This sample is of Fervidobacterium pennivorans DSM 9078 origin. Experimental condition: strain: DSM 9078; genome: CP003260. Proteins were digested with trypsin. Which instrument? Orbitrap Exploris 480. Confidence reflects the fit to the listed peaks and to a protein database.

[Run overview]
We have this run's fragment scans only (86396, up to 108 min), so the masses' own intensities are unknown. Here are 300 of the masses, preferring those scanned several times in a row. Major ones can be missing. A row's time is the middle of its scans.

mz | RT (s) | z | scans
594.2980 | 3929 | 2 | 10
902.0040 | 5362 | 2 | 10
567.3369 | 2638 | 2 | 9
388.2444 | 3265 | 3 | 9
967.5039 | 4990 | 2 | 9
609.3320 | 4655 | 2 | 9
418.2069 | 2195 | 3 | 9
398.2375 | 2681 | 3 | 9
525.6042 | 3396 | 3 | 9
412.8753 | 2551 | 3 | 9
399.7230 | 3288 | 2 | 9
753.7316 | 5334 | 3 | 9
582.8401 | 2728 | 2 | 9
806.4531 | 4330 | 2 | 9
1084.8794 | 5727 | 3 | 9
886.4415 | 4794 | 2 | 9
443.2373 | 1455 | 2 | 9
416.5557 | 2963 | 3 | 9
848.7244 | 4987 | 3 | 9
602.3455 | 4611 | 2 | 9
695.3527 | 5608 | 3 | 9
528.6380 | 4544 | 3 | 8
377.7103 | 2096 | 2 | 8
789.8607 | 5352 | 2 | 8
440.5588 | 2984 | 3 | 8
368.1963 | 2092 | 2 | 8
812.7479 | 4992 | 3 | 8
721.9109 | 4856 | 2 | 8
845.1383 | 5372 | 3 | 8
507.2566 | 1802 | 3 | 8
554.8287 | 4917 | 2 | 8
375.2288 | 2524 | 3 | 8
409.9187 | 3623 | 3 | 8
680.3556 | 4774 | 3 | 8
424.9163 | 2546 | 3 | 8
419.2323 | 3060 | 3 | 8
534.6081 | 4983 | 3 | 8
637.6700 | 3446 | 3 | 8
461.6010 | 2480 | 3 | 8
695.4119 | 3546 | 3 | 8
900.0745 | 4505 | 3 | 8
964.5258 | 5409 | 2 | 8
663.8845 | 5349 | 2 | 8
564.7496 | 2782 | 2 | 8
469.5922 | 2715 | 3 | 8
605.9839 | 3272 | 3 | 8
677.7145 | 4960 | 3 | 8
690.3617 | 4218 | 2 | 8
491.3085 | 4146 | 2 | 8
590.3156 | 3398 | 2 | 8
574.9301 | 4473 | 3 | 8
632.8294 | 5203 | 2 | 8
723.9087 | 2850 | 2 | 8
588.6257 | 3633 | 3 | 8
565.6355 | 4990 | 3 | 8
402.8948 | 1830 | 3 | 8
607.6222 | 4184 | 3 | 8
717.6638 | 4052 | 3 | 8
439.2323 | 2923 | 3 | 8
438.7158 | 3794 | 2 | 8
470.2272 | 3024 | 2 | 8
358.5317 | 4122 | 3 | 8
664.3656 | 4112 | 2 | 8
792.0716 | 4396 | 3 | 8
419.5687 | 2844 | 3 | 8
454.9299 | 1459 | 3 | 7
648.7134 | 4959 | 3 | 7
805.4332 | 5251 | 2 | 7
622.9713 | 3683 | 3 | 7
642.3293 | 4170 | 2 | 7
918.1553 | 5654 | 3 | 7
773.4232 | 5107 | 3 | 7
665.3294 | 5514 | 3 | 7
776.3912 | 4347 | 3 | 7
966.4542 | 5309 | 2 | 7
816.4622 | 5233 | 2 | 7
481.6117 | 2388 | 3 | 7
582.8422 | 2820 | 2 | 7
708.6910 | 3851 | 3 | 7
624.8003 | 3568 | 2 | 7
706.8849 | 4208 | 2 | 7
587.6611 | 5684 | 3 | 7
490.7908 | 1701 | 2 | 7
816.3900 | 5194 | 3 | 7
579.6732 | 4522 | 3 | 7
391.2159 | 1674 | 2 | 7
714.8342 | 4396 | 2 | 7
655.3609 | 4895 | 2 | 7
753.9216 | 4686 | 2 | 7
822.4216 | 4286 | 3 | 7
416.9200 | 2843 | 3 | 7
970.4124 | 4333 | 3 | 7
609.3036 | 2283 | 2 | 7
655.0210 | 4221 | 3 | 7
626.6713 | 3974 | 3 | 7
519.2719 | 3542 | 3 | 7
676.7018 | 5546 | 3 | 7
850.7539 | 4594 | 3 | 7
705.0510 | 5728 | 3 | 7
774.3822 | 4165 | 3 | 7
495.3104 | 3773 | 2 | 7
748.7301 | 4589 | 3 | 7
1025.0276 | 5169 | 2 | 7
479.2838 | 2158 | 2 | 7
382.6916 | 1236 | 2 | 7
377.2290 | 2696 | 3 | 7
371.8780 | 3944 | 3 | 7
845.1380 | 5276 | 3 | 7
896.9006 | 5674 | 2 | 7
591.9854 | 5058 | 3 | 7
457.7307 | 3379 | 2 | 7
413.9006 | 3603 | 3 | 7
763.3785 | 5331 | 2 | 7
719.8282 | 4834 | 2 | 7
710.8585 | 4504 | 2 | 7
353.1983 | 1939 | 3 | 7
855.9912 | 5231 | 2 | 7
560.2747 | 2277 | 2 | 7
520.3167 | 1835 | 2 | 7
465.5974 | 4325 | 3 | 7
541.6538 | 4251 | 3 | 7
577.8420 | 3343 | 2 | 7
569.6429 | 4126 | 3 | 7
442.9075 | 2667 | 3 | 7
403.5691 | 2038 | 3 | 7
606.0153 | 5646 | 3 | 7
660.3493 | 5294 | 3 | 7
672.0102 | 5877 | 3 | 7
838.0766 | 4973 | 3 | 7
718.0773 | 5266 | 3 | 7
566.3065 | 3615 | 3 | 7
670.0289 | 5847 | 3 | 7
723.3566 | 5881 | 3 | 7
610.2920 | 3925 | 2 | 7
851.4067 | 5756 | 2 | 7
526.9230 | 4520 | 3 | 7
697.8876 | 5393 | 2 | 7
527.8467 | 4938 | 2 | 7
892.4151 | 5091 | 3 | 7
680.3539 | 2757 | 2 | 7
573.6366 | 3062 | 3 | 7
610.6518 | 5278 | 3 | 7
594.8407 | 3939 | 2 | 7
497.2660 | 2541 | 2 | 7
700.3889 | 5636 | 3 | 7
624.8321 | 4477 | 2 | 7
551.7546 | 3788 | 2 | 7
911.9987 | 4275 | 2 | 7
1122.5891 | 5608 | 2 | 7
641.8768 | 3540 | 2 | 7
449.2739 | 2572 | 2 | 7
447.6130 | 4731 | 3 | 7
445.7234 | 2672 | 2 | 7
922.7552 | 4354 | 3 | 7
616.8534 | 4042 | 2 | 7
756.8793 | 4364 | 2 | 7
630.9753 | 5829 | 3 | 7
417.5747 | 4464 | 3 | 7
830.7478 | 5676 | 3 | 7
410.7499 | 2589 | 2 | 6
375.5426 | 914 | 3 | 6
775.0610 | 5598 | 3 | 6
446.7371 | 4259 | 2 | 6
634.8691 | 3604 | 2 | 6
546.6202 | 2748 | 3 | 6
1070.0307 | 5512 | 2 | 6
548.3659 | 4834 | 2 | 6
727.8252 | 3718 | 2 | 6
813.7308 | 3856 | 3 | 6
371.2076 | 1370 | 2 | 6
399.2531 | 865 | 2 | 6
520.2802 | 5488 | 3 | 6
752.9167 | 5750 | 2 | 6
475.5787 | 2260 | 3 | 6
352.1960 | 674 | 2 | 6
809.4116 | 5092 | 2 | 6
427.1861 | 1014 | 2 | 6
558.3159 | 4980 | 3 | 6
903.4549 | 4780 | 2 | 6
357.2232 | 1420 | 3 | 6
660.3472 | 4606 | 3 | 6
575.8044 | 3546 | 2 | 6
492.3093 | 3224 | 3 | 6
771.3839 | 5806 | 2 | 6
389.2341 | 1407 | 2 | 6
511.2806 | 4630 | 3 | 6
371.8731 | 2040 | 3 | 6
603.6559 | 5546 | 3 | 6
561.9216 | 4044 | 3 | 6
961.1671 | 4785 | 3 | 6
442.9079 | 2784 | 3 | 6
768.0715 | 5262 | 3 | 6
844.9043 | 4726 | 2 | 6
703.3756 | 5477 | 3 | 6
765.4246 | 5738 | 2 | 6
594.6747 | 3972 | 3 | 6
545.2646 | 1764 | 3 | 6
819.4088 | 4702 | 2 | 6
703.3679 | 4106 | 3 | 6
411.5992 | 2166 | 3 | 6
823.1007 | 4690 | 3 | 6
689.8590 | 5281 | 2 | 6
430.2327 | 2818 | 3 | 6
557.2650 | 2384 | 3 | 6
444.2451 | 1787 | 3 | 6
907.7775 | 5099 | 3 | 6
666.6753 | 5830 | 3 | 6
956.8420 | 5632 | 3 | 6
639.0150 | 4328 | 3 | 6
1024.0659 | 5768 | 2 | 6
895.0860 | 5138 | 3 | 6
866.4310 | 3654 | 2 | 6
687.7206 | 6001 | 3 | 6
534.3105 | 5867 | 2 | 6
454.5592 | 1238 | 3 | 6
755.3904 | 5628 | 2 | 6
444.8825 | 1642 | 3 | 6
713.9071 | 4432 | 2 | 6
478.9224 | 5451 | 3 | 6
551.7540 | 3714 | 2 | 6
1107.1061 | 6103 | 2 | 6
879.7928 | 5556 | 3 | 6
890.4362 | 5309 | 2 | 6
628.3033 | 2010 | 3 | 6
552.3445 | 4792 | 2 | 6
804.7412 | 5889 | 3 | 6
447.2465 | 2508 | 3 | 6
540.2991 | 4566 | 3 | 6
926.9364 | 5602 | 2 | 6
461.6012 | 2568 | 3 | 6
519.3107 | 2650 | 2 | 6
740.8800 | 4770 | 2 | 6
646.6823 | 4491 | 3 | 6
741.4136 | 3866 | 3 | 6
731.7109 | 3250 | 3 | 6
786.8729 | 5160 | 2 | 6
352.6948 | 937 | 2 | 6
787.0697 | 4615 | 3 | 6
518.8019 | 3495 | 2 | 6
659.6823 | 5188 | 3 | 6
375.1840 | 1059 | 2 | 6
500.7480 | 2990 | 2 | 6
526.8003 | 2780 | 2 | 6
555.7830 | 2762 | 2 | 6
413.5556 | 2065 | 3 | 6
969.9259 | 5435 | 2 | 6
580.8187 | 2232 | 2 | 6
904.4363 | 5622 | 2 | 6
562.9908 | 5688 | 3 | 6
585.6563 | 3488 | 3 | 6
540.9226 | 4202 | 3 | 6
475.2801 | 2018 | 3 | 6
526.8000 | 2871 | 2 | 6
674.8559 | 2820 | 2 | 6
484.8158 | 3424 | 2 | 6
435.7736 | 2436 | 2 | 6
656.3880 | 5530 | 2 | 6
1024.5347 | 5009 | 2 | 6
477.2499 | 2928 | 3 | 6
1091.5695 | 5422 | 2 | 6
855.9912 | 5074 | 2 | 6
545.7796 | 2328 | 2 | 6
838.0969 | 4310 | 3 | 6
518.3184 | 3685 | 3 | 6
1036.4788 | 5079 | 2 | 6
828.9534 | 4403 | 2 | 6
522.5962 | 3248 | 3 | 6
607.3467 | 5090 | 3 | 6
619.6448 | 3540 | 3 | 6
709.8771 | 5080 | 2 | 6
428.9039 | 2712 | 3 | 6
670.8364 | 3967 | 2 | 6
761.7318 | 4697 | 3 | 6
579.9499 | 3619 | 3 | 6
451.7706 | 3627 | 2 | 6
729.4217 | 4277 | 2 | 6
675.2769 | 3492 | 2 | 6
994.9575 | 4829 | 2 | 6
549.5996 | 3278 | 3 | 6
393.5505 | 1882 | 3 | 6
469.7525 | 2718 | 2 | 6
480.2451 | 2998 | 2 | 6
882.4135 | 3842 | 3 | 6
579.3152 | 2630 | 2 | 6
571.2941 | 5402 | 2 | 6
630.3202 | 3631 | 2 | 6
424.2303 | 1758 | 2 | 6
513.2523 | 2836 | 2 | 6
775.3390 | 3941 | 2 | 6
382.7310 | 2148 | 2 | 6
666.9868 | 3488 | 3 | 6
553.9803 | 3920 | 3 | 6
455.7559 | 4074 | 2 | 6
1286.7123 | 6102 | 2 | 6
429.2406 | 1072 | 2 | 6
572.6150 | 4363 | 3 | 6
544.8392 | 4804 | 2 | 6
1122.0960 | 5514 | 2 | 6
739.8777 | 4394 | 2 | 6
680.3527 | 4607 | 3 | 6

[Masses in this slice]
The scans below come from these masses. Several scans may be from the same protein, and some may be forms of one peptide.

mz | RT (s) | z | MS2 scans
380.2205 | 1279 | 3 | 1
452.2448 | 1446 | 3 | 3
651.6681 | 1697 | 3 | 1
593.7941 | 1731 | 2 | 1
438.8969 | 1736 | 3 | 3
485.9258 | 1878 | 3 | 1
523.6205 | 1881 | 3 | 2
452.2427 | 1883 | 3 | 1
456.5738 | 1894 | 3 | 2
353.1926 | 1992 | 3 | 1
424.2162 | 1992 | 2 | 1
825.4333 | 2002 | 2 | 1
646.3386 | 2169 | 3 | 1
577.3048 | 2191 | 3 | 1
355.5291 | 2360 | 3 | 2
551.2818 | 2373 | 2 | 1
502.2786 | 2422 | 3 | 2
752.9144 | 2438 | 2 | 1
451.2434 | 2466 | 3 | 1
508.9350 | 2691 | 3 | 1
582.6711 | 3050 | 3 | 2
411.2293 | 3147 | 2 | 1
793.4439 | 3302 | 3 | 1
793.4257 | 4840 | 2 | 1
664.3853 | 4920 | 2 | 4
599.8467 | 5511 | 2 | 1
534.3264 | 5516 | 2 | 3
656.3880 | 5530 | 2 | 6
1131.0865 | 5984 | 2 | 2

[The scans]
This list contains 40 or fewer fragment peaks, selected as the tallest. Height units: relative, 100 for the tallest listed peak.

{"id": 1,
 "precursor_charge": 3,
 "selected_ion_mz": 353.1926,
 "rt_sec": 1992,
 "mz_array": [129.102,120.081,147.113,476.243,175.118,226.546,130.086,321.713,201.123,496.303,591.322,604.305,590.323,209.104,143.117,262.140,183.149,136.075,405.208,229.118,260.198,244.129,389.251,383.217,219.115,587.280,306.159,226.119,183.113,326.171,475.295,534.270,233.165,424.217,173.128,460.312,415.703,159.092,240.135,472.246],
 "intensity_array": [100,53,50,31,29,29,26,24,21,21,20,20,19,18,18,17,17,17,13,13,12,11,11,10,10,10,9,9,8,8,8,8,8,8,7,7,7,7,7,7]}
Peptide: PLDKQATER
Assignment confidence: 0.99
Interpreted peaks:
- 175.118: y1
- 183.149: a2
- 326.171: b3
- 405.208: y3
- 415.703: y7-NH3++
- 424.217: y7++
- 472.246: y8-NH3++
- 476.243: y4
- 587.280: y5-NH3
- 604.305: y5

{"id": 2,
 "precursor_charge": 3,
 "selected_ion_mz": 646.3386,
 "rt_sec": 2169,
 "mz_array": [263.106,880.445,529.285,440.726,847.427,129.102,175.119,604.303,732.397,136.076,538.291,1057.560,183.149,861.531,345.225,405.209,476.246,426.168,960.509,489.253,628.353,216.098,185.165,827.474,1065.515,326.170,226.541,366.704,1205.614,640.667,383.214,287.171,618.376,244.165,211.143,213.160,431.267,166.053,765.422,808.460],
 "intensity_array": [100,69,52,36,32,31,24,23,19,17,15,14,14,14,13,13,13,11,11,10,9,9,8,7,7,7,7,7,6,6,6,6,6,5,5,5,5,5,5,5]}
Relative to scan 1, the neutral mass is about 879.44 Da heavier. Recurring here: scan 1's y1, y3, y4 and y5. Moved by the same mass: scan 1's b3 to 1205.614 (b10 here).
Peptide: MRIHINDPLDKQATER
Assignment confidence: 0.99
Interpreted peaks:
- 175.119: y1
- 183.149: int. PL-CO
- 211.143: int. PL
- 326.170: int. DPL
- 366.704: y6++
- 383.214: b6++
- 405.209: y3
- 440.726: b7++
- 476.246: y4
- 489.253: b8++
- 529.285: y9++
- 538.291: b4
- 604.303: y5
- 640.667: parent-NH3+++
- 732.397: y6
- 765.422: b6
- 847.427: y7
- 880.445: b7
- 960.509: y8
- 1057.560: y9
- 1205.614: b10

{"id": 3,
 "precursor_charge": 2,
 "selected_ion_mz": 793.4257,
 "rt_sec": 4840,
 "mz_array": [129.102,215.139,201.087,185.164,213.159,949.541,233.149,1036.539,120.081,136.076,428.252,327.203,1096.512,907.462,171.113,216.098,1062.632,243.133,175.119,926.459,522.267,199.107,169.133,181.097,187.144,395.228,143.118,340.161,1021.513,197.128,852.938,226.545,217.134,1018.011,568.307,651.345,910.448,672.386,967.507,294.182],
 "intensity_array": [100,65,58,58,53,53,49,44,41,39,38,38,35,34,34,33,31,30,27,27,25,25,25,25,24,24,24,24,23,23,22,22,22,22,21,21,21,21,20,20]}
Peptide: VINTPGANSISVAELT
Assignment confidence: 0.85
Interpreted peaks:
- 185.164: a2
- 213.159: b2
- 215.139: y2-H2O
- 233.149: y2
- 327.203: b3
- 340.161: int. PGAN
- 428.252: b4
- 967.507: b10
- 1036.539: b11-H2O

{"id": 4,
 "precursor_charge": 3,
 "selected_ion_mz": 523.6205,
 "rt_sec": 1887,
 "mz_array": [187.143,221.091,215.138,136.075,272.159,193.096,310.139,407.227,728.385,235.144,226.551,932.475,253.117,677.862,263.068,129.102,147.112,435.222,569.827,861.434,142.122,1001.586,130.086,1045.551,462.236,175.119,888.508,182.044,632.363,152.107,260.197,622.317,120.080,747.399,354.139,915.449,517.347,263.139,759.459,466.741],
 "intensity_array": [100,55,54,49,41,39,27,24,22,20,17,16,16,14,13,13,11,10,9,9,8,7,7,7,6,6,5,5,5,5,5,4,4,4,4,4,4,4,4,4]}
Peptide: LTSEHLEKEELLK
Assignment confidence: 0.99
Interpreted peaks:
- 129.102: y1-H2O
- 130.086: y1-NH3
- 147.112: y1
- 187.143: y3++
- 215.138: b2
- 260.197: y2
- 354.139: int. SEH
- 569.827: y9++
- 677.862: y11++
- 728.385: y12++
- 759.459: y6
- 888.508: y7
- 1001.586: y8

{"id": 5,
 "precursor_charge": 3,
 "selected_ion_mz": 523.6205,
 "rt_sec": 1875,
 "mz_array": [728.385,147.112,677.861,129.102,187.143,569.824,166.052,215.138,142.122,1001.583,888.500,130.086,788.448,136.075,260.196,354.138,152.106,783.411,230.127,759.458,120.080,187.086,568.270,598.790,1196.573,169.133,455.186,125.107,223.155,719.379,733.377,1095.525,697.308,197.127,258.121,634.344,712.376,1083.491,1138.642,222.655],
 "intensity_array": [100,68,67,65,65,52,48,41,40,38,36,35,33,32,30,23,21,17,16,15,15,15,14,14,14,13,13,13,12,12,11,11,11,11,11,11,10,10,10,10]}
The same precursor as scan 4 and at about the same time. The peaks in common include that scan's y2, y3++, y6, y7, y8, y9++, y11++ and y12++.
Peptide: LTSEHLEKEELLK
Assignment confidence: 0.99
Interpreted peaks:
- 129.102: y1-H2O
- 130.086: y1-NH3
- 147.112: y1
- 187.143: y3++
- 197.127: b2-H2O
- 215.138: b2
- 260.196: y2
- 354.138: int. SEH
- 455.186: int. TSEH
- 568.270: b5
- 569.824: y9++
- 598.790: b10++
- 634.344: y10++
- 677.861: y11++
- 719.379: y12-H2O++
- 728.385: y12++
- 759.458: y6
- 888.500: y7
- 1001.583: y8
- 1138.642: y9
- 1196.573: b10

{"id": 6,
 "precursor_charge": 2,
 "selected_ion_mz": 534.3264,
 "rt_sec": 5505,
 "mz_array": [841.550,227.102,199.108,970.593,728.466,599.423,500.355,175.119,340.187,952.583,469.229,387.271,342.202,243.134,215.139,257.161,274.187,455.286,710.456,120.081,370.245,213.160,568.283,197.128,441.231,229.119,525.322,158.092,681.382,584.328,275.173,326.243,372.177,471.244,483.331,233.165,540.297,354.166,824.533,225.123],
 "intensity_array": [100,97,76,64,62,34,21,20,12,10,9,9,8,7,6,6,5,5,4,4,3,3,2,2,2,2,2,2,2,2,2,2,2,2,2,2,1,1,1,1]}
Peptide: PEIEVLIVR
Assignment confidence: 0.99
Interpreted peaks:
- 158.092: y1-NH3
- 175.119: y1
- 199.108: a2
- 213.160: int. VL
- 215.139: int. EI-CO
- 225.123: int. EI-H2O
- 227.102: b2
- 229.119: int. EV
- 243.134: int. EI
- 257.161: y2-NH3
- 274.187: y2
- 326.243: int. VLI
- 340.187: b3
- 342.202: int. IEV
- 354.166: int. EIE-H2O
- 370.245: y3-NH3
- 372.177: int. EIE
- 387.271: y3
- 441.231: a4
- 455.286: int. IEVL
- 469.229: b4
- 471.244: int. EIEV
- 483.331: y4-NH3
- 500.355: y4
- 525.322: parent-H2O++
- 599.423: y5
- 681.382: b6
- 710.456: y6-H2O
- 728.466: y6
- 841.550: y7
- 952.583: y8-H2O
- 970.593: y8

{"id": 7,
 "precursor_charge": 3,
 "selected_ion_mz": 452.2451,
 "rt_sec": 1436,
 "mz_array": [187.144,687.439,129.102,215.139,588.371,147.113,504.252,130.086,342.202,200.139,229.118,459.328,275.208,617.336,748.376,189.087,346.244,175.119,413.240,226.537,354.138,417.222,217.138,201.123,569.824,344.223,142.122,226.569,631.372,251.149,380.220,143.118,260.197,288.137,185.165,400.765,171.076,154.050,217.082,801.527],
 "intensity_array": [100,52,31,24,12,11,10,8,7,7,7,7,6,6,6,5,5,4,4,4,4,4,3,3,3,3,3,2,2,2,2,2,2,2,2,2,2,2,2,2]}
Against scan 4, the neutral mass is about 214.13 Da lighter. Shared peaks include that scan's y1, y2, y3++ and y9++.
Peptide: SEHLEKEELLK
Assignment confidence: 0.98
Interpreted peaks:
- 129.102: y1-H2O
- 130.086: y1-NH3
- 147.113: y1
- 187.144: y3++
- 189.087: a2
- 217.082: b2
- 260.197: y2
- 354.138: b3
- 380.220: y9+++
- 569.824: y9++
- 631.372: y5

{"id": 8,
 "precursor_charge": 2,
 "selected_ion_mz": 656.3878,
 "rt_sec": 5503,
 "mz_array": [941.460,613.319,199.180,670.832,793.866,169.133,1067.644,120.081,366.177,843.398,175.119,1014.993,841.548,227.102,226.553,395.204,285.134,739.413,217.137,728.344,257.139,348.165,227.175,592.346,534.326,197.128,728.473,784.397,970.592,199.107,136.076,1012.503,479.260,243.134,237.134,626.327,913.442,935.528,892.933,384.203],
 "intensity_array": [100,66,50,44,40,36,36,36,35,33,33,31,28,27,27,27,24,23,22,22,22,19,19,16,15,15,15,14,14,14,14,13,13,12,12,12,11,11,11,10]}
Relative to scan 6, the neutral mass is about 244.12 Da heavier. Recurring here: scan 6's y1, y6, y7 and y8.
Peptide: IMPEIEVLIVR
Assignment confidence: 0.99
Interpreted peaks:
- 175.119: y1
- 217.137: a2
- 534.326: y9++
- 728.473: y6
- 841.548: y7
- 970.592: y8
- 1067.644: y9

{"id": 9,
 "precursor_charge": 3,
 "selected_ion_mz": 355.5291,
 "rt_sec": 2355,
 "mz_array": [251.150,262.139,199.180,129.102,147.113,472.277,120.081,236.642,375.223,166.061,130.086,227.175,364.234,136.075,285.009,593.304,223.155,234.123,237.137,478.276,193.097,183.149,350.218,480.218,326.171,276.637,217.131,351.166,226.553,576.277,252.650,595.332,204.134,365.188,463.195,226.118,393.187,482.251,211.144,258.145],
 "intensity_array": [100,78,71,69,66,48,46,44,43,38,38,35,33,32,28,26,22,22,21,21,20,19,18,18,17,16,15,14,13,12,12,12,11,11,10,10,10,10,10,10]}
Peptide: IHINDPLDK
Assignment confidence: 0.99
Interpreted peaks:
- 129.102: y1-H2O
- 130.086: y1-NH3
- 147.113: y1
- 183.149: int. PL-CO
- 211.144: int. PL
- 223.155: a2
- 236.642: y4++
- 251.150: b2
- 262.139: y2
- 326.171: int. DPL
- 364.234: b3
- 375.223: y3
- 472.277: y4
- 478.276: b4
- 480.218: int. HIND
- 576.277: b5-NH3
- 593.304: b5

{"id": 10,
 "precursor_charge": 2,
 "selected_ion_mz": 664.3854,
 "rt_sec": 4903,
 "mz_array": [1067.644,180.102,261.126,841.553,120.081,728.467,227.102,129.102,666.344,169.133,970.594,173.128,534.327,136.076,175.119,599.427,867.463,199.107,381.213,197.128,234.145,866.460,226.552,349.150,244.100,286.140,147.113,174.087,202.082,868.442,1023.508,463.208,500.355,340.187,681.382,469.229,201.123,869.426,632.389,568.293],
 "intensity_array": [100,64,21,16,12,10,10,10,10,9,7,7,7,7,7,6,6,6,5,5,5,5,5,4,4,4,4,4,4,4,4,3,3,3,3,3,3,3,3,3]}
Relative to scan 8, the neutral mass is about 16.00 Da heavier. Shared peaks include that scan's y1, y6, y7, y8, y9 and y9++.
Peptide: IM[Oxidation]PEIEVLIVR
Assignment confidence: 0.99
Interpreted peaks:
- 175.119: y1
- 197.128: b2-CH4SO
- 199.107: int. PE-CO
- 227.102: int. PE
- 261.126: b2
- 340.187: int. PEI
- 469.229: int. PEIE
- 500.355: y4
- 534.327: y9++
- 599.427: y5
- 632.389: parent-CH4SO++
- 681.382: int. PEIEVL
- 728.467: y6
- 841.553: y7
- 970.594: y8
- 1067.644: y9
Apparently also in the isolation window: NSFLKDYPGVSIGEVFSK, 3+, precursor 663.01. Ions: y1 147.113, b2 202.082, y2 234.145, b3 349.150, y3 381.213, y6 666.344, y8 866.460

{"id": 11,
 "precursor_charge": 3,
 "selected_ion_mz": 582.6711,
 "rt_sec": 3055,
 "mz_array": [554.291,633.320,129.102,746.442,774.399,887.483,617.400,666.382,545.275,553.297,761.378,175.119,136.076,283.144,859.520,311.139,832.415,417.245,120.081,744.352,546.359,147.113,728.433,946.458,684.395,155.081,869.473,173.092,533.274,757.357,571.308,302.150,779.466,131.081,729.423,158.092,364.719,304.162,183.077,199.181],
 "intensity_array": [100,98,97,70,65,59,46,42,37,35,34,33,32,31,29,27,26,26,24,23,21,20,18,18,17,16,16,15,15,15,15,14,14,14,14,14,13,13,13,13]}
Peptide: SATKVTADIIEAGTKLK
Assignment confidence: 0.90
Interpreted peaks:
- 129.102: y1-H2O
- 131.081: a2
- 147.113: y1
- 364.719: y7-H2O++
- 546.359: y5
- 571.308: b6-NH3
- 617.400: y6
- 728.433: y7-H2O
- 746.442: y7
- 774.399: b8
- 859.520: y8
- 869.473: b9-H2O
- 887.483: b9
Apparently also in the isolation window: EAEKIIINAQSEIER, 3+, precursor 581.65. Ions: y1 175.119, y2 304.162, y3 417.245, y5 633.320, b6 684.395, y6 761.378, y7 832.415, y8 946.458

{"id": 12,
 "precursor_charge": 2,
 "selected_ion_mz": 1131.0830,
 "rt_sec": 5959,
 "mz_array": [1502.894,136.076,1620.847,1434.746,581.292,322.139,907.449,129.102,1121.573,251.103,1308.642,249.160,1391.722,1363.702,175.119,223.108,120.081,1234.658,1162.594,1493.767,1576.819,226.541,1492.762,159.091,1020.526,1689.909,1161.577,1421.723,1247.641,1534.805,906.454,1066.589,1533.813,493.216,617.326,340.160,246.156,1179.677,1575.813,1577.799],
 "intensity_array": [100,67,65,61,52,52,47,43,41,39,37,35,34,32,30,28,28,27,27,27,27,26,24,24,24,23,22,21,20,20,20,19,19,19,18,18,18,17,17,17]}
Peptide: TPGANSISVAELTIGLMIAC[Carbamidomethyl]SR
Assignment confidence: 0.90
Interpreted peaks:
- 175.119: y1
- 340.160: int. PGAN
- 493.216: y4
- 907.449: y8
- 1020.526: y9
- 1121.573: y10
- 1234.658: y11
- 1363.702: y12
- 1434.746: y13
- 1533.813: y14
- 1534.805: y14 13C
- 1620.847: y15

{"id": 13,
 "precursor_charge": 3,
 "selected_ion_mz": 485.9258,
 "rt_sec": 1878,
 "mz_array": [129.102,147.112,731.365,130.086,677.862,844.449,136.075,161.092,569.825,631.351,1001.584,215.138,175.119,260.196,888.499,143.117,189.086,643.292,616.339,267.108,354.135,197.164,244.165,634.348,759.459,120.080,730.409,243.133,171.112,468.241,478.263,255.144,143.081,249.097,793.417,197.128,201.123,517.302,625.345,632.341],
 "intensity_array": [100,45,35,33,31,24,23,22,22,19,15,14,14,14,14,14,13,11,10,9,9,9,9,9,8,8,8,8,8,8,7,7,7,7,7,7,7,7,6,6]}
Compared with scan 7, the neutral mass is about 101.04 Da heavier. The peaks in common include scan 7's y1, y2 and y9++.
Peptide: TSEHLEKEELLK
Assignment confidence: 0.99
Interpreted peaks:
- 129.102: y1-H2O
- 130.086: y1-NH3
- 147.112: y1
- 161.092: a2
- 189.086: b2
- 260.196: y2
- 569.825: y9++
- 625.345: y10-H2O++
- 634.348: y10++
- 677.862: y11++
- 759.459: y6
- 888.499: y7
- 1001.584: y8

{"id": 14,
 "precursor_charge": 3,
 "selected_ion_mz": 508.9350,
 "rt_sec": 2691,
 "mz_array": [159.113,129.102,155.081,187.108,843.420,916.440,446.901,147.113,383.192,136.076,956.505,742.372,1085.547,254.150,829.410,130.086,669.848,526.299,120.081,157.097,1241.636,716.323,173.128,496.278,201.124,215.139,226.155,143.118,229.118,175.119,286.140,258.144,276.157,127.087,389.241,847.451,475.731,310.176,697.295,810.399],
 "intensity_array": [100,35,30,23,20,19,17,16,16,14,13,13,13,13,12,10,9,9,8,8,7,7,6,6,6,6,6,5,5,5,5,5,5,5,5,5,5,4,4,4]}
Peptide: SVPGVELTSEHLEK
Assignment confidence: 0.99
Interpreted peaks:
- 127.087: int. PG-CO
- 129.102: y1-H2O
- 130.086: y1-NH3
- 147.113: y1
- 155.081: int. PG
- 157.097: int. GV
- 159.113: a2
- 187.108: b2
- 201.124: int. VE-CO
- 215.139: int. LT
- 229.118: int. VE
- 254.150: int. VPG
- 258.144: y2-H2O
- 276.157: y2
- 286.140: int. GVE
- 383.192: int. PGVE
- 389.241: y3
- 446.901: y12+++
- 496.278: int. PGVEL
- 526.299: y4
- 669.848: y12++
- 742.372: y6
- 843.420: y7
- 956.505: y8
- 1085.547: y9
- 1241.636: y11

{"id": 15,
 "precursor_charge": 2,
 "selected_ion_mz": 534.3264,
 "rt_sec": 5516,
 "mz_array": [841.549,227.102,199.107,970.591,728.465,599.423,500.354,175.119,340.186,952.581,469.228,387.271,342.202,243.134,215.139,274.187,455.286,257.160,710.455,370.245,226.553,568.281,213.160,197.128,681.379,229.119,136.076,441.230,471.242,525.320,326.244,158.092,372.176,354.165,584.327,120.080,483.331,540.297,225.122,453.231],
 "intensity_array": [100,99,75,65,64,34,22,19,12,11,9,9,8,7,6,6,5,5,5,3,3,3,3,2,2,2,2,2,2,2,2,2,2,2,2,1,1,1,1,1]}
Same precursor as scan 6 and at about the same time. Recurring here: that scan's y1, y2, y3, y4, y5, y6, y7 and y8.
Peptide: PEIEVLIVR
Assignment confidence: 0.99
Interpreted peaks:
- 158.092: y1-NH3
- 175.119: y1
- 199.107: a2
- 213.160: int. VL
- 215.139: int. EI-CO
- 225.122: int. EI-H2O
- 227.102: b2
- 229.119: int. EV
- 243.134: int. EI
- 257.160: y2-NH3
- 274.187: y2
- 326.244: int. VLI
- 340.186: b3
- 342.202: int. IEV
- 354.165: int. EIE-H2O
- 370.245: y3-NH3
- 372.176: int. EIE
- 387.271: y3
- 455.286: int. IEVL
- 469.228: b4
- 471.242: int. EIEV
- 483.331: y4-NH3
- 500.354: y4
- 525.320: parent-H2O++
- 599.423: y5
- 681.379: b6
- 710.455: y6-H2O
- 728.465: y6
- 841.549: y7
- 952.581: y8-H2O
- 970.591: y8

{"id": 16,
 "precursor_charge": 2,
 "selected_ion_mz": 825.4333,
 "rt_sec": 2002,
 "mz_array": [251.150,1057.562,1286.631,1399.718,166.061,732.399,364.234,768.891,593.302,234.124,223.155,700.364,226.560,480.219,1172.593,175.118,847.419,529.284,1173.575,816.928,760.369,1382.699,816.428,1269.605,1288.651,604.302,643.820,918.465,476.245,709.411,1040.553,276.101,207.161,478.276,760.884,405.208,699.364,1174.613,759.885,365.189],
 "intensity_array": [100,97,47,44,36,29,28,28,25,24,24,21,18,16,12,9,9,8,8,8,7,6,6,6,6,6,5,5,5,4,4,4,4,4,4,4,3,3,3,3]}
Against scan 2, this peptide measures about 287.14 Da lighter. Recurring here: scan 2's y1, y3, y4, y5, y6, y7, y9 and y9++. Moved by the same mass: scan 2's b4 to 251.150 (b2 here), b6 to 478.276 (b4 here), b7 to 593.302 (b5 here), b10 to 918.465 (b8 here).
Peptide: IHINDPLDKQATER
Assignment confidence: 0.99
Interpreted peaks:
- 175.118: y1
- 223.155: a2
- 251.150: b2
- 364.234: b3
- 405.208: y3
- 476.245: y4
- 478.276: b4
- 480.219: int. HIND
- 529.284: y9++
- 593.302: b5
- 604.302: y5
- 643.820: y11++
- 700.364: y12++
- 732.399: y6
- 759.885: y13-H2O++
- 768.891: y13++
- 816.428: parent-H2O++
- 816.928: parent-H2O++ 13C
- 847.419: y7
- 918.465: b8
- 1057.562: y9
- 1172.593: y10
- 1174.613: b10
- 1269.605: y11-NH3
- 1286.631: y11
- 1382.699: y12-NH3
- 1399.718: y12

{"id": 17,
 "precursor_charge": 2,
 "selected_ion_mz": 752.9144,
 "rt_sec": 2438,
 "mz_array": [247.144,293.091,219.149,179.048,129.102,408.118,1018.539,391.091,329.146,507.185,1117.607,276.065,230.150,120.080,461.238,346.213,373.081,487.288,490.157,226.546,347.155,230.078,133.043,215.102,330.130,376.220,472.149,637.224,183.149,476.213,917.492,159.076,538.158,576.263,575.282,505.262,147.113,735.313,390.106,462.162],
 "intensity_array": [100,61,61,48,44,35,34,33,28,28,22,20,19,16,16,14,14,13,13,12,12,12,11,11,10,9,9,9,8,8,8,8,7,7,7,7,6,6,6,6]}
Against scan 11, this peptide measures about 241.18 Da lighter. Recurring here: that scan's y1. Shifted by that mass: that scan's y6 to 376.220 (y4 here), y7 to 505.262 (y5 here).
Peptide: SATKVTADIIEAGTK
Assignment confidence: 0.99
Interpreted peaks:
- 129.102: y1-H2O
- 147.113: y1
- 159.076: b2
- 230.150: y2-H2O
- 376.220: y4
- 487.288: b5
- 505.262: y5
- 917.492: y9
- 1018.539: y10
- 1117.607: y11

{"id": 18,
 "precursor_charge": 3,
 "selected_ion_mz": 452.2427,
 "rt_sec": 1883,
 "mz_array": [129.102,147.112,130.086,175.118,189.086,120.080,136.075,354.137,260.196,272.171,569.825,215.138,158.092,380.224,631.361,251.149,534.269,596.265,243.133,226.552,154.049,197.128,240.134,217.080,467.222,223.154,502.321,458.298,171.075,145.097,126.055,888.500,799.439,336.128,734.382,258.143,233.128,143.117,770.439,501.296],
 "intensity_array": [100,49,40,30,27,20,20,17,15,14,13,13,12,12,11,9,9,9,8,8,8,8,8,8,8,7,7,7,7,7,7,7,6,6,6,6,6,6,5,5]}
The same precursor as scan 7, but 7 min later. Recurring here: scan 7's b2, b3, y1, y2, y5 and y9++.
Peptide: SEHLEKEELLK
Assignment confidence: 0.90
Interpreted peaks:
- 129.102: y1-H2O
- 130.086: y1-NH3
- 147.112: y1
- 189.086: a2
- 217.080: b2
- 260.196: y2
- 336.128: b3-H2O
- 354.137: b3
- 467.222: b4
- 501.296: y8++
- 502.321: y4
- 569.825: y9++
- 596.265: b5
- 631.361: y5
- 888.500: y7

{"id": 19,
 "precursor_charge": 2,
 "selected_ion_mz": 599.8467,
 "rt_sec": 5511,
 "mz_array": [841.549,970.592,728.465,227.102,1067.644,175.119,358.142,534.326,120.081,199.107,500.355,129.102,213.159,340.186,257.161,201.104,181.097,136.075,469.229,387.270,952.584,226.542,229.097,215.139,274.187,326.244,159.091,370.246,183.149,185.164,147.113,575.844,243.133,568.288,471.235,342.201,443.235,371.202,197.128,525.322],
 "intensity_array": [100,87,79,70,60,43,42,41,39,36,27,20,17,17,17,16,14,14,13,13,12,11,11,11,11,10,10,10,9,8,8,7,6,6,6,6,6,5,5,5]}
Compared with scan 8, the neutral mass is about 113.08 Da lighter. Recurring here: scan 8's y1, y6, y7, y8, y9 and y9++.
Peptide: MPEIEVLIVR
Assignment confidence: 0.99
Interpreted peaks:
- 175.119: y1
- 185.164: int. VL-CO
- 199.107: int. PE-CO
- 201.104: a2
- 213.159: int. VL
- 215.139: int. EI-CO
- 227.102: int. PE
- 229.097: b2
- 243.133: int. EI
- 257.161: y2-NH3
- 274.187: y2
- 326.244: int. VLI
- 340.186: int. PEI
- 342.201: int. IEV
- 358.142: b3
- 370.246: y3-NH3
- 387.270: y3
- 469.229: int. PEIE
- 500.355: y4
- 525.322: y9-H2O++
- 534.326: y9++
- 728.465: y6
- 841.549: y7
- 952.584: y8-H2O
- 970.592: y8
- 1067.644: y9

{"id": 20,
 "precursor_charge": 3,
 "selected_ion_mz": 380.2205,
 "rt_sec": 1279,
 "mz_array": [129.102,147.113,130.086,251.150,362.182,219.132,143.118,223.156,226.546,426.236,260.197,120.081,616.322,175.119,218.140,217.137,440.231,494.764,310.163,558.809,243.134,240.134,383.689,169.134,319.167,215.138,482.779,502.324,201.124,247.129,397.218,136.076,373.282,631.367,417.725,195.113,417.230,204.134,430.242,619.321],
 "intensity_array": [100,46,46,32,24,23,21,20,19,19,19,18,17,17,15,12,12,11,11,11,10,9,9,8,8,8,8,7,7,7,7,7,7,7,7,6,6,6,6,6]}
Compared with scan 18, the neutral mass is about 216.07 Da lighter. Shared peaks include that scan's y1, y2, y4 and y5. Shifted by that mass: that scan's b4 to 251.150 (b2 here).
Peptide: HLEKEELLK
Assignment confidence: 0.99
Interpreted peaks:
- 129.102: y1-H2O
- 130.086: y1-NH3
- 147.113: y1
- 223.156: a2
- 251.150: b2
- 260.197: y2
- 310.163: b5-H2O++
- 319.167: b5++
- 362.182: b3-H2O
- 373.282: y3
- 383.689: b6++
- 440.231: b7++
- 502.324: y4
- 619.321: b5-H2O
- 631.367: y5

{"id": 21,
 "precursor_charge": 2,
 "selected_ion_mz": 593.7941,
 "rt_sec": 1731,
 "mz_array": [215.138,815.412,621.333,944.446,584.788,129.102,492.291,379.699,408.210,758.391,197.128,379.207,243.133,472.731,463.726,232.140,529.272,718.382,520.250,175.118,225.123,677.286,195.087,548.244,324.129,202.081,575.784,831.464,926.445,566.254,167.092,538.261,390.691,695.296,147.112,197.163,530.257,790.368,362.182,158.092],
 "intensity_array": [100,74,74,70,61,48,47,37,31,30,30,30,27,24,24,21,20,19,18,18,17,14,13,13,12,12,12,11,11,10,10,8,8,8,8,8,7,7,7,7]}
Peptide: ELEGHELFGR
Assignment confidence: 0.99
Interpreted peaks:
- 158.092: y1-NH3
- 167.092: int. GH-CO
- 175.118: y1
- 195.087: int. GH
- 215.138: a2
- 225.123: b2-H2O
- 232.140: y2
- 243.133: b2
- 324.129: int. EGH
- 362.182: y3-NH3
- 379.207: y3
- 379.699: y6++
- 408.210: y7++
- 463.726: y8-H2O++
- 472.731: y8++
- 492.291: y4
- 529.272: y9++
- 538.261: a5
- 548.244: b5-H2O
- 566.254: b5
- 584.788: parent-H2O++
- 621.333: y5
- 677.286: b6-H2O
- 695.296: b6
- 758.391: y6
- 790.368: b7-H2O
- 815.412: y7
- 926.445: y8-H2O
- 944.446: y8

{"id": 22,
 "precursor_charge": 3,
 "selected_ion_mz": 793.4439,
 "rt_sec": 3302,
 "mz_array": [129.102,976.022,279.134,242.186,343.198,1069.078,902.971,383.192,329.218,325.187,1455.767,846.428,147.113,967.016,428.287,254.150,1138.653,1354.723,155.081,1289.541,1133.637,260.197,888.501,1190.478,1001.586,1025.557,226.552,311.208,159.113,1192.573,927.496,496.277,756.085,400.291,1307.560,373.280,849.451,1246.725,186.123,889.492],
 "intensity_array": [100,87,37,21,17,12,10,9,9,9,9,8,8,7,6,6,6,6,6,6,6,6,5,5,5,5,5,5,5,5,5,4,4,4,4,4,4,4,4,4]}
Against scan 4, this peptide measures about 809.47 Da heavier. Shared peaks include that scan's y1, y2, y7 and y8.
Peptide: LKSVPGVELTSEHLEKEELLK
Assignment confidence: 0.99
Interpreted peaks:
- 129.102: y1-H2O
- 147.113: y1
- 155.081: int. PG
- 242.186: b2
- 254.150: int. VPG
- 260.197: y2
- 311.208: b3-H2O
- 329.218: b3
- 373.280: y3
- 383.192: int. PGVE
- 400.291: a4
- 428.287: b4
- 496.277: int. PGVEL
- 849.451: y14++
- 888.501: y7
- 927.496: y16++
- 967.016: y17-H2O++
- 976.022: y17++
- 1001.586: y8
- 1025.557: y18++
- 1069.078: y19++
- 1138.653: y9
- 1354.723: y11
- 1455.767: y12

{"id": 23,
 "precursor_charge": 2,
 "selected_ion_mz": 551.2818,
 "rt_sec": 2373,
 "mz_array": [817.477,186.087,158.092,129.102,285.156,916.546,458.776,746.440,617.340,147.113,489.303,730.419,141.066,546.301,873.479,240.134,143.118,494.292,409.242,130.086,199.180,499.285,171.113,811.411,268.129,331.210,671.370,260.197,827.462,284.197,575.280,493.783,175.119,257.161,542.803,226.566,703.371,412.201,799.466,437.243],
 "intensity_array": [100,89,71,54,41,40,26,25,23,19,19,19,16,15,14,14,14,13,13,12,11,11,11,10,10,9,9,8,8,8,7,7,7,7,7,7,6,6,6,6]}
Peptide: unknown

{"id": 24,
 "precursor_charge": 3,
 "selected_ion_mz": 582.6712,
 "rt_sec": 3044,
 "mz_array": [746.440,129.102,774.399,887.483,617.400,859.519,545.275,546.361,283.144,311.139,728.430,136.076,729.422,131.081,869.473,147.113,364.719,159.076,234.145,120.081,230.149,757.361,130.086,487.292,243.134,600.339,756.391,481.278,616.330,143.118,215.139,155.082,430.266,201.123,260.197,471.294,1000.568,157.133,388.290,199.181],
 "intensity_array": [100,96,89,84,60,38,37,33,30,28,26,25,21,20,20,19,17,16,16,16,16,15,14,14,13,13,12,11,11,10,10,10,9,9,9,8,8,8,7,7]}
Same precursor as scan 11 and at about the same time. The peaks in common include that scan's b8, b9, y1, y5, y6, y7 and y8.
Peptide: SATKVTADIIEAGTKLK
Assignment confidence: 0.99
Interpreted peaks:
- 129.102: y1-H2O
- 130.086: y1-NH3
- 131.081: a2
- 147.113: y1
- 159.076: b2
- 201.123: int. VT
- 215.139: int. IE-CO
- 230.149: int. TK
- 243.134: int. IE
- 260.197: y2
- 364.719: y7-H2O++
- 388.290: y3
- 430.266: y8++
- 487.292: b5
- 546.361: y5
- 617.400: y6
- 728.430: y7-H2O
- 746.440: y7
- 756.391: b8-H2O
- 774.399: b8
- 859.519: y8
- 869.473: b9-H2O
- 887.483: b9
- 1000.568: b10

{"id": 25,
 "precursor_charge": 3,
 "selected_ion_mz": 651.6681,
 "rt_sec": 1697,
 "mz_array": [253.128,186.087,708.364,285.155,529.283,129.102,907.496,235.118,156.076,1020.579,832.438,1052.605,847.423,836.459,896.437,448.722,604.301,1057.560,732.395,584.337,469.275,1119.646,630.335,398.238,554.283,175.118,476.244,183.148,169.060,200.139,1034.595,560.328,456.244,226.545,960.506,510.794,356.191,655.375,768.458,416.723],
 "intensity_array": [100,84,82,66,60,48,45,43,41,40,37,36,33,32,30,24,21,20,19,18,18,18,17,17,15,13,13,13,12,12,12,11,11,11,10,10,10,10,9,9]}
Against scan 2, this peptide measures about 15.99 Da heavier. Recurring here: that scan's y1, y4, y5, y6, y7, y8, y9 and y9++. Moved by the same mass, divided by the ion's charge: scan 2's b4 to 554.283, b7 to 896.437, b7++ to 448.722.
Peptide: M[Oxidation]RIHINDPLDKQATER
Assignment confidence: 0.99
Interpreted peaks:
- 175.118: y1
- 448.722: b7++
- 476.244: y4
- 529.283: y9++
- 554.283: b4
- 604.301: y5
- 630.335: parent-CH4SO+++
- 732.395: y6
- 832.438: b7-CH4SO
- 847.423: y7
- 896.437: b7
- 960.506: y8
- 1057.560: y9

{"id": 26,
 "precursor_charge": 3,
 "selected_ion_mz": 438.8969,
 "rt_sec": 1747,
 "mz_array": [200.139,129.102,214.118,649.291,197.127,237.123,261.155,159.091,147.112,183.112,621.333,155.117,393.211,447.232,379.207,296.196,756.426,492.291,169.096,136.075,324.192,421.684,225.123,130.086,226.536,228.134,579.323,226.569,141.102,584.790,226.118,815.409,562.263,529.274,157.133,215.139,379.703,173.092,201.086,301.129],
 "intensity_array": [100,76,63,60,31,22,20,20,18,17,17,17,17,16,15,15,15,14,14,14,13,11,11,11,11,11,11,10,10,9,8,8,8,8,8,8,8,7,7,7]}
Against scan 21, this peptide measures about 128.10 Da heavier. Shared peaks include that scan's y3, y4, y5, y6++, y7 and y9++.
Peptide: KELEGHELFGR
Assignment confidence: 0.90
Interpreted peaks:
- 379.207: y3
- 379.703: y6++
- 492.291: y4
- 529.274: y9++
- 584.790: y10-H2O++
- 621.333: y5
- 815.409: y7

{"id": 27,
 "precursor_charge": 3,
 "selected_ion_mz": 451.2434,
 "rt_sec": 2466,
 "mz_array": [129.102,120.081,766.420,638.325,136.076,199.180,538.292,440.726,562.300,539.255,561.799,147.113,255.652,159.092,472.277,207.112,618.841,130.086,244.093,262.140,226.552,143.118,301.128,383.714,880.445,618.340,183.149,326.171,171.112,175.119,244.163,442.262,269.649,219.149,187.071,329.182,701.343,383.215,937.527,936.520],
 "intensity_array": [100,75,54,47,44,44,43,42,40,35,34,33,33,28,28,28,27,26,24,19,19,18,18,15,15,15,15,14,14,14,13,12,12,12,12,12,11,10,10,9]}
Relative to scan 9, the neutral mass is about 287.14 Da heavier. The peaks in common include scan 9's y1, y2 and y4. Moved by the same mass: that scan's b2 to 538.292 (b4 here), b5 to 880.445 (b7 here).
Peptide: MRIHINDPLDK
Assignment confidence: 0.99
Interpreted peaks:
- 129.102: y1-H2O
- 130.086: y1-NH3
- 147.113: y1
- 262.140: y2
- 269.649: b4++
- 326.171: int. DPL
- 383.215: b6++
- 440.726: b7++
- 472.277: y4
- 538.292: b4
- 701.343: y6
- 880.445: b7
Apparently also in the isolation window: ILGEGIKVYNSR, 3+, precursor 450.26. Ions: y1 175.119, y4 539.255, y5 638.325, y6 766.420, y8 936.520

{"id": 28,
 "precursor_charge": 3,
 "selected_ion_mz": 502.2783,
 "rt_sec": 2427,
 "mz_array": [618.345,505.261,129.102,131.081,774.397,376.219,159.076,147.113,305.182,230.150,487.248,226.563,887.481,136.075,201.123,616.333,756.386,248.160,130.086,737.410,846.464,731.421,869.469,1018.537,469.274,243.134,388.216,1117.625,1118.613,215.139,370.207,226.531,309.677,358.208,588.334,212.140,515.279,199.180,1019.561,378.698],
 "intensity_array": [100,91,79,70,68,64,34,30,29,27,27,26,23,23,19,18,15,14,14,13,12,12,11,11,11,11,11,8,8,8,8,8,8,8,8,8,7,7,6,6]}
The same neutral mass as scan 17, in a different charge state and at about the same time. Recurring here: that scan's b2, y1, y4, y5 and y10.
Peptide: SATKVTADIIEAGTK
Assignment confidence: 0.99
Interpreted peaks:
- 129.102: y1-H2O
- 130.086: y1-NH3
- 131.081: a2
- 147.113: y1
- 159.076: b2
- 201.123: int. VT
- 215.139: int. IE-CO
- 230.150: y2-H2O
- 243.134: int. IE
- 248.160: y2
- 305.182: y3
- 309.677: y6++
- 358.208: y4-H2O
- 370.207: b4-H2O
- 376.219: y4
- 378.698: b8-H2O++
- 388.216: b4
- 469.274: b5-H2O
- 487.248: y5-H2O
- 505.261: y5
- 588.334: b6
- 618.345: y6
- 731.421: y7
- 756.386: b8-H2O
- 774.397: b8
- 869.469: b9-H2O
- 887.481: b9
- 1018.537: y10

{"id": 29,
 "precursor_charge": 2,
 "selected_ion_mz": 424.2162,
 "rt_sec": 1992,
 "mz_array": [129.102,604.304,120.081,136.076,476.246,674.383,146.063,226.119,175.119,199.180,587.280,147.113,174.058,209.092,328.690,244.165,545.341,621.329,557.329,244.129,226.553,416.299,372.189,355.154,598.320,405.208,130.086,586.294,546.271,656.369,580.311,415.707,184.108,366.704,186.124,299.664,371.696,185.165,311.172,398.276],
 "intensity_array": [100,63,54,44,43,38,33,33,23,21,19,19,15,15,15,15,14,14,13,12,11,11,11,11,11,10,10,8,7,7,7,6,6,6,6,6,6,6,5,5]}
Against scan 1, the neutral mass is about 210.14 Da lighter. Recurring here: that scan's y1, y3, y4 and y5.
Peptide: DKQATER
Assignment confidence: 0.99
Interpreted peaks:
- 175.119: y1
- 226.119: b2-H2O
- 244.129: b2
- 366.704: y6++
- 372.189: b3
- 405.208: y3
- 415.707: parent-NH3++
- 476.246: y4
- 586.294: y5-H2O
- 587.280: y5-NH3
- 604.304: y5

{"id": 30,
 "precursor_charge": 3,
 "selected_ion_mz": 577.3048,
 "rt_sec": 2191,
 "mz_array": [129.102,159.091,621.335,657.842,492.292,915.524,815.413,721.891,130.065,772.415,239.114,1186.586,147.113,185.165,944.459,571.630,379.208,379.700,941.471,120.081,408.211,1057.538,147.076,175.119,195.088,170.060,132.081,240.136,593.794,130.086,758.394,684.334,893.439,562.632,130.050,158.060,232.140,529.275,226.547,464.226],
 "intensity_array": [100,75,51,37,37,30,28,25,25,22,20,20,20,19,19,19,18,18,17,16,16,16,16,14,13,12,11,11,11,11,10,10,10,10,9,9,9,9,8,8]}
Against scan 26, this peptide measures about 415.22 Da heavier. Recurring here: that scan's y3, y4, y5, y6++, y7 and y9++.
Peptide: WTKKELEGHELFGR
Assignment confidence: 0.99
Interpreted peaks:
- 120.081: imm. F
- 159.091: imm. W
- 175.119: y1
- 195.088: int. GH
- 232.140: y2
- 379.208: y3
- 379.700: y6++
- 408.211: y7++
- 492.292: y4
- 529.275: y9++
- 571.630: parent-NH3+++
- 593.794: y10++
- 621.335: y5
- 657.842: y11++
- 721.891: y12++
- 758.394: y6
- 772.415: y13++
- 815.413: y7
- 944.459: y8
- 1057.538: y9
- 1186.586: y10

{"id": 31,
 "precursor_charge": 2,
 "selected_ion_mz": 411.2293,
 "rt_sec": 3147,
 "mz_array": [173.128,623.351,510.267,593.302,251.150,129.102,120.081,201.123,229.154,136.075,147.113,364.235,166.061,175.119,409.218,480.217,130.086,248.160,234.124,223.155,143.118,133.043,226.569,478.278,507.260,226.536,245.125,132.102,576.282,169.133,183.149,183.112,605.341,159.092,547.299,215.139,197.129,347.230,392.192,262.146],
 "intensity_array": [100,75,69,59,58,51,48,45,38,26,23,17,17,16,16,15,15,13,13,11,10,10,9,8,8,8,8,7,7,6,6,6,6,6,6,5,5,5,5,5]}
Compared with scan 9, this peptide measures about 243.12 Da lighter. Recurring here: that scan's b2, b3, b4 and b5. Moved by the same mass: scan 9's y3 to 132.102 (y1 here), y4 to 229.154 (y2 here).
Peptide: IHINDPL
Assignment confidence: 0.98
Interpreted peaks:
- 132.102: y1
- 223.155: a2
- 229.154: y2
- 251.150: b2
- 364.235: b3
- 478.278: b4
- 480.217: int. HIND
- 576.282: b5-NH3
- 593.302: b5

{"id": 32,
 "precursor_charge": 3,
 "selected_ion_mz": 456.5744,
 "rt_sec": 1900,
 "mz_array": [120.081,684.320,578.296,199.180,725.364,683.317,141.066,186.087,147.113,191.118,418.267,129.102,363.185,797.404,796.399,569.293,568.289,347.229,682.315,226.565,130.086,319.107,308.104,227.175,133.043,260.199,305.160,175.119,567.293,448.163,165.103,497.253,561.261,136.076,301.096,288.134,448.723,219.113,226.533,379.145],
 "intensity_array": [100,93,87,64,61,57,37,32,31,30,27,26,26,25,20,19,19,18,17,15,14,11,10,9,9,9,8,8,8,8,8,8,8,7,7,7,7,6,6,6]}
Peptide: M[Oxidation]RIHINDPLDK
Assignment confidence: 0.90
Interpreted peaks:
- 129.102: y1-H2O
- 130.086: y1-NH3
- 147.113: y1
- 448.723: b7++
- 497.253: b8++
- 569.293: y5-H2O
- 684.320: y6-NH3
- 797.404: y7-NH3

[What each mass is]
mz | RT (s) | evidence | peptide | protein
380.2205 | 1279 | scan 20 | HLEKEELLK | Phosphoglycerate dehydrogenase-like oxidoreductase (H9UAD9)
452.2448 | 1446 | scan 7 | SEHLEKEELLK | Phosphoglycerate dehydrogenase-like oxidoreductase (H9UAD9)
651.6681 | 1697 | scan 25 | M[Oxidation]RIHINDPLDKQATER | Phosphoglycerate dehydrogenase-like oxidoreductase (H9UAD9)
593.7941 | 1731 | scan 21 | ELEGHELFGR | Phosphoglycerate dehydrogenase-like oxidoreductase (H9UAD9)
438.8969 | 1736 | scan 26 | KELEGHELFGR | Phosphoglycerate dehydrogenase-like oxidoreductase (H9UAD9)
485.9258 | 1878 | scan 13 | TSEHLEKEELLK | Phosphoglycerate dehydrogenase-like oxidoreductase (H9UAD9)
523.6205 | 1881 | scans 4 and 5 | LTSEHLEKEELLK | Phosphoglycerate dehydrogenase-like oxidoreductase (H9UAD9)
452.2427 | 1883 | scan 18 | SEHLEKEELLK | Phosphoglycerate dehydrogenase-like oxidoreductase (H9UAD9)
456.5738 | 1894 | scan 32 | M[Oxidation]RIHINDPLDK | Phosphoglycerate dehydrogenase-like oxidoreductase (H9UAD9)
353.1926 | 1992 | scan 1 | PLDKQATER | Phosphoglycerate dehydrogenase-like oxidoreductase (H9UAD9)
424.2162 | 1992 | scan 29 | DKQATER | Phosphoglycerate dehydrogenase-like oxidoreductase (H9UAD9)
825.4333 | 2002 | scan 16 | IHINDPLDKQATER | Phosphoglycerate dehydrogenase-like oxidoreductase (H9UAD9)
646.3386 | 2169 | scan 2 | MRIHINDPLDKQATER | Phosphoglycerate dehydrogenase-like oxidoreductase (H9UAD9)
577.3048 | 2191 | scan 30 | WTKKELEGHELFGR | Phosphoglycerate dehydrogenase-like oxidoreductase (H9UAD9)
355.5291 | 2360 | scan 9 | IHINDPLDK | Phosphoglycerate dehydrogenase-like oxidoreductase (H9UAD9)
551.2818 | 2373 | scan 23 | unassigned | -
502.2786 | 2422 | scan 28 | SATKVTADIIEAGTK | Phosphoglycerate dehydrogenase-like oxidoreductase (H9UAD9)
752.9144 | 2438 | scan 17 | SATKVTADIIEAGTK | Phosphoglycerate dehydrogenase-like oxidoreductase (H9UAD9)
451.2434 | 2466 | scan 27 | MRIHINDPLDK | Phosphoglycerate dehydrogenase-like oxidoreductase (H9UAD9)
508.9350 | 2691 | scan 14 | SVPGVELTSEHLEK | Phosphoglycerate dehydrogenase-like oxidoreductase (H9UAD9)
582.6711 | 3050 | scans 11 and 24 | SATKVTADIIEAGTKLK | Phosphoglycerate dehydrogenase-like oxidoreductase (H9UAD9)
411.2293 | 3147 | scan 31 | IHINDPL | Phosphoglycerate dehydrogenase-like oxidoreductase (H9UAD9)
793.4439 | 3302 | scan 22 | LKSVPGVELTSEHLEKEELLK | Phosphoglycerate dehydrogenase-like oxidoreductase (H9UAD9)
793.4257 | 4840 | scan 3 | VINTPGANSISVAELT | Phosphoglycerate dehydrogenase-like oxidoreductase (H9UAD9)
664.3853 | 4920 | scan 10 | IM[Oxidation]PEIEVLIVR | Phosphoglycerate dehydrogenase-like oxidoreductase (H9UAD9)
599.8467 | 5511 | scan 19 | MPEIEVLIVR | Phosphoglycerate dehydrogenase-like oxidoreductase (H9UAD9)
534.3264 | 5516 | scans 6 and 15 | PEIEVLIVR | Phosphoglycerate dehydrogenase-like oxidoreductase (H9UAD9)
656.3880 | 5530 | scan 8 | IMPEIEVLIVR | Phosphoglycerate dehydrogenase-like oxidoreductase (H9UAD9)
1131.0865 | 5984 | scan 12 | TPGANSISVAELTIGLMIAC[Carbamidomethyl]SR | Phosphoglycerate dehydrogenase-like oxidoreductase (H9UAD9)

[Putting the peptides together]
- Scans 1, 2, 3, 4, 5, 6, 7, 8, 9, 10, 11, 12, 13, 14, 15, 16, 17, 18, 19, 20, 21, 22, 24, 25, 26, 27, 28, 29, 30, 31 and 32: 23 peptides of Phosphoglycerate dehydrogenase-like oxidoreductase (Ferpe_0341, H9UAD9). These scans cover residues 1-65, 89-113 and 127-140 of its 302 residues.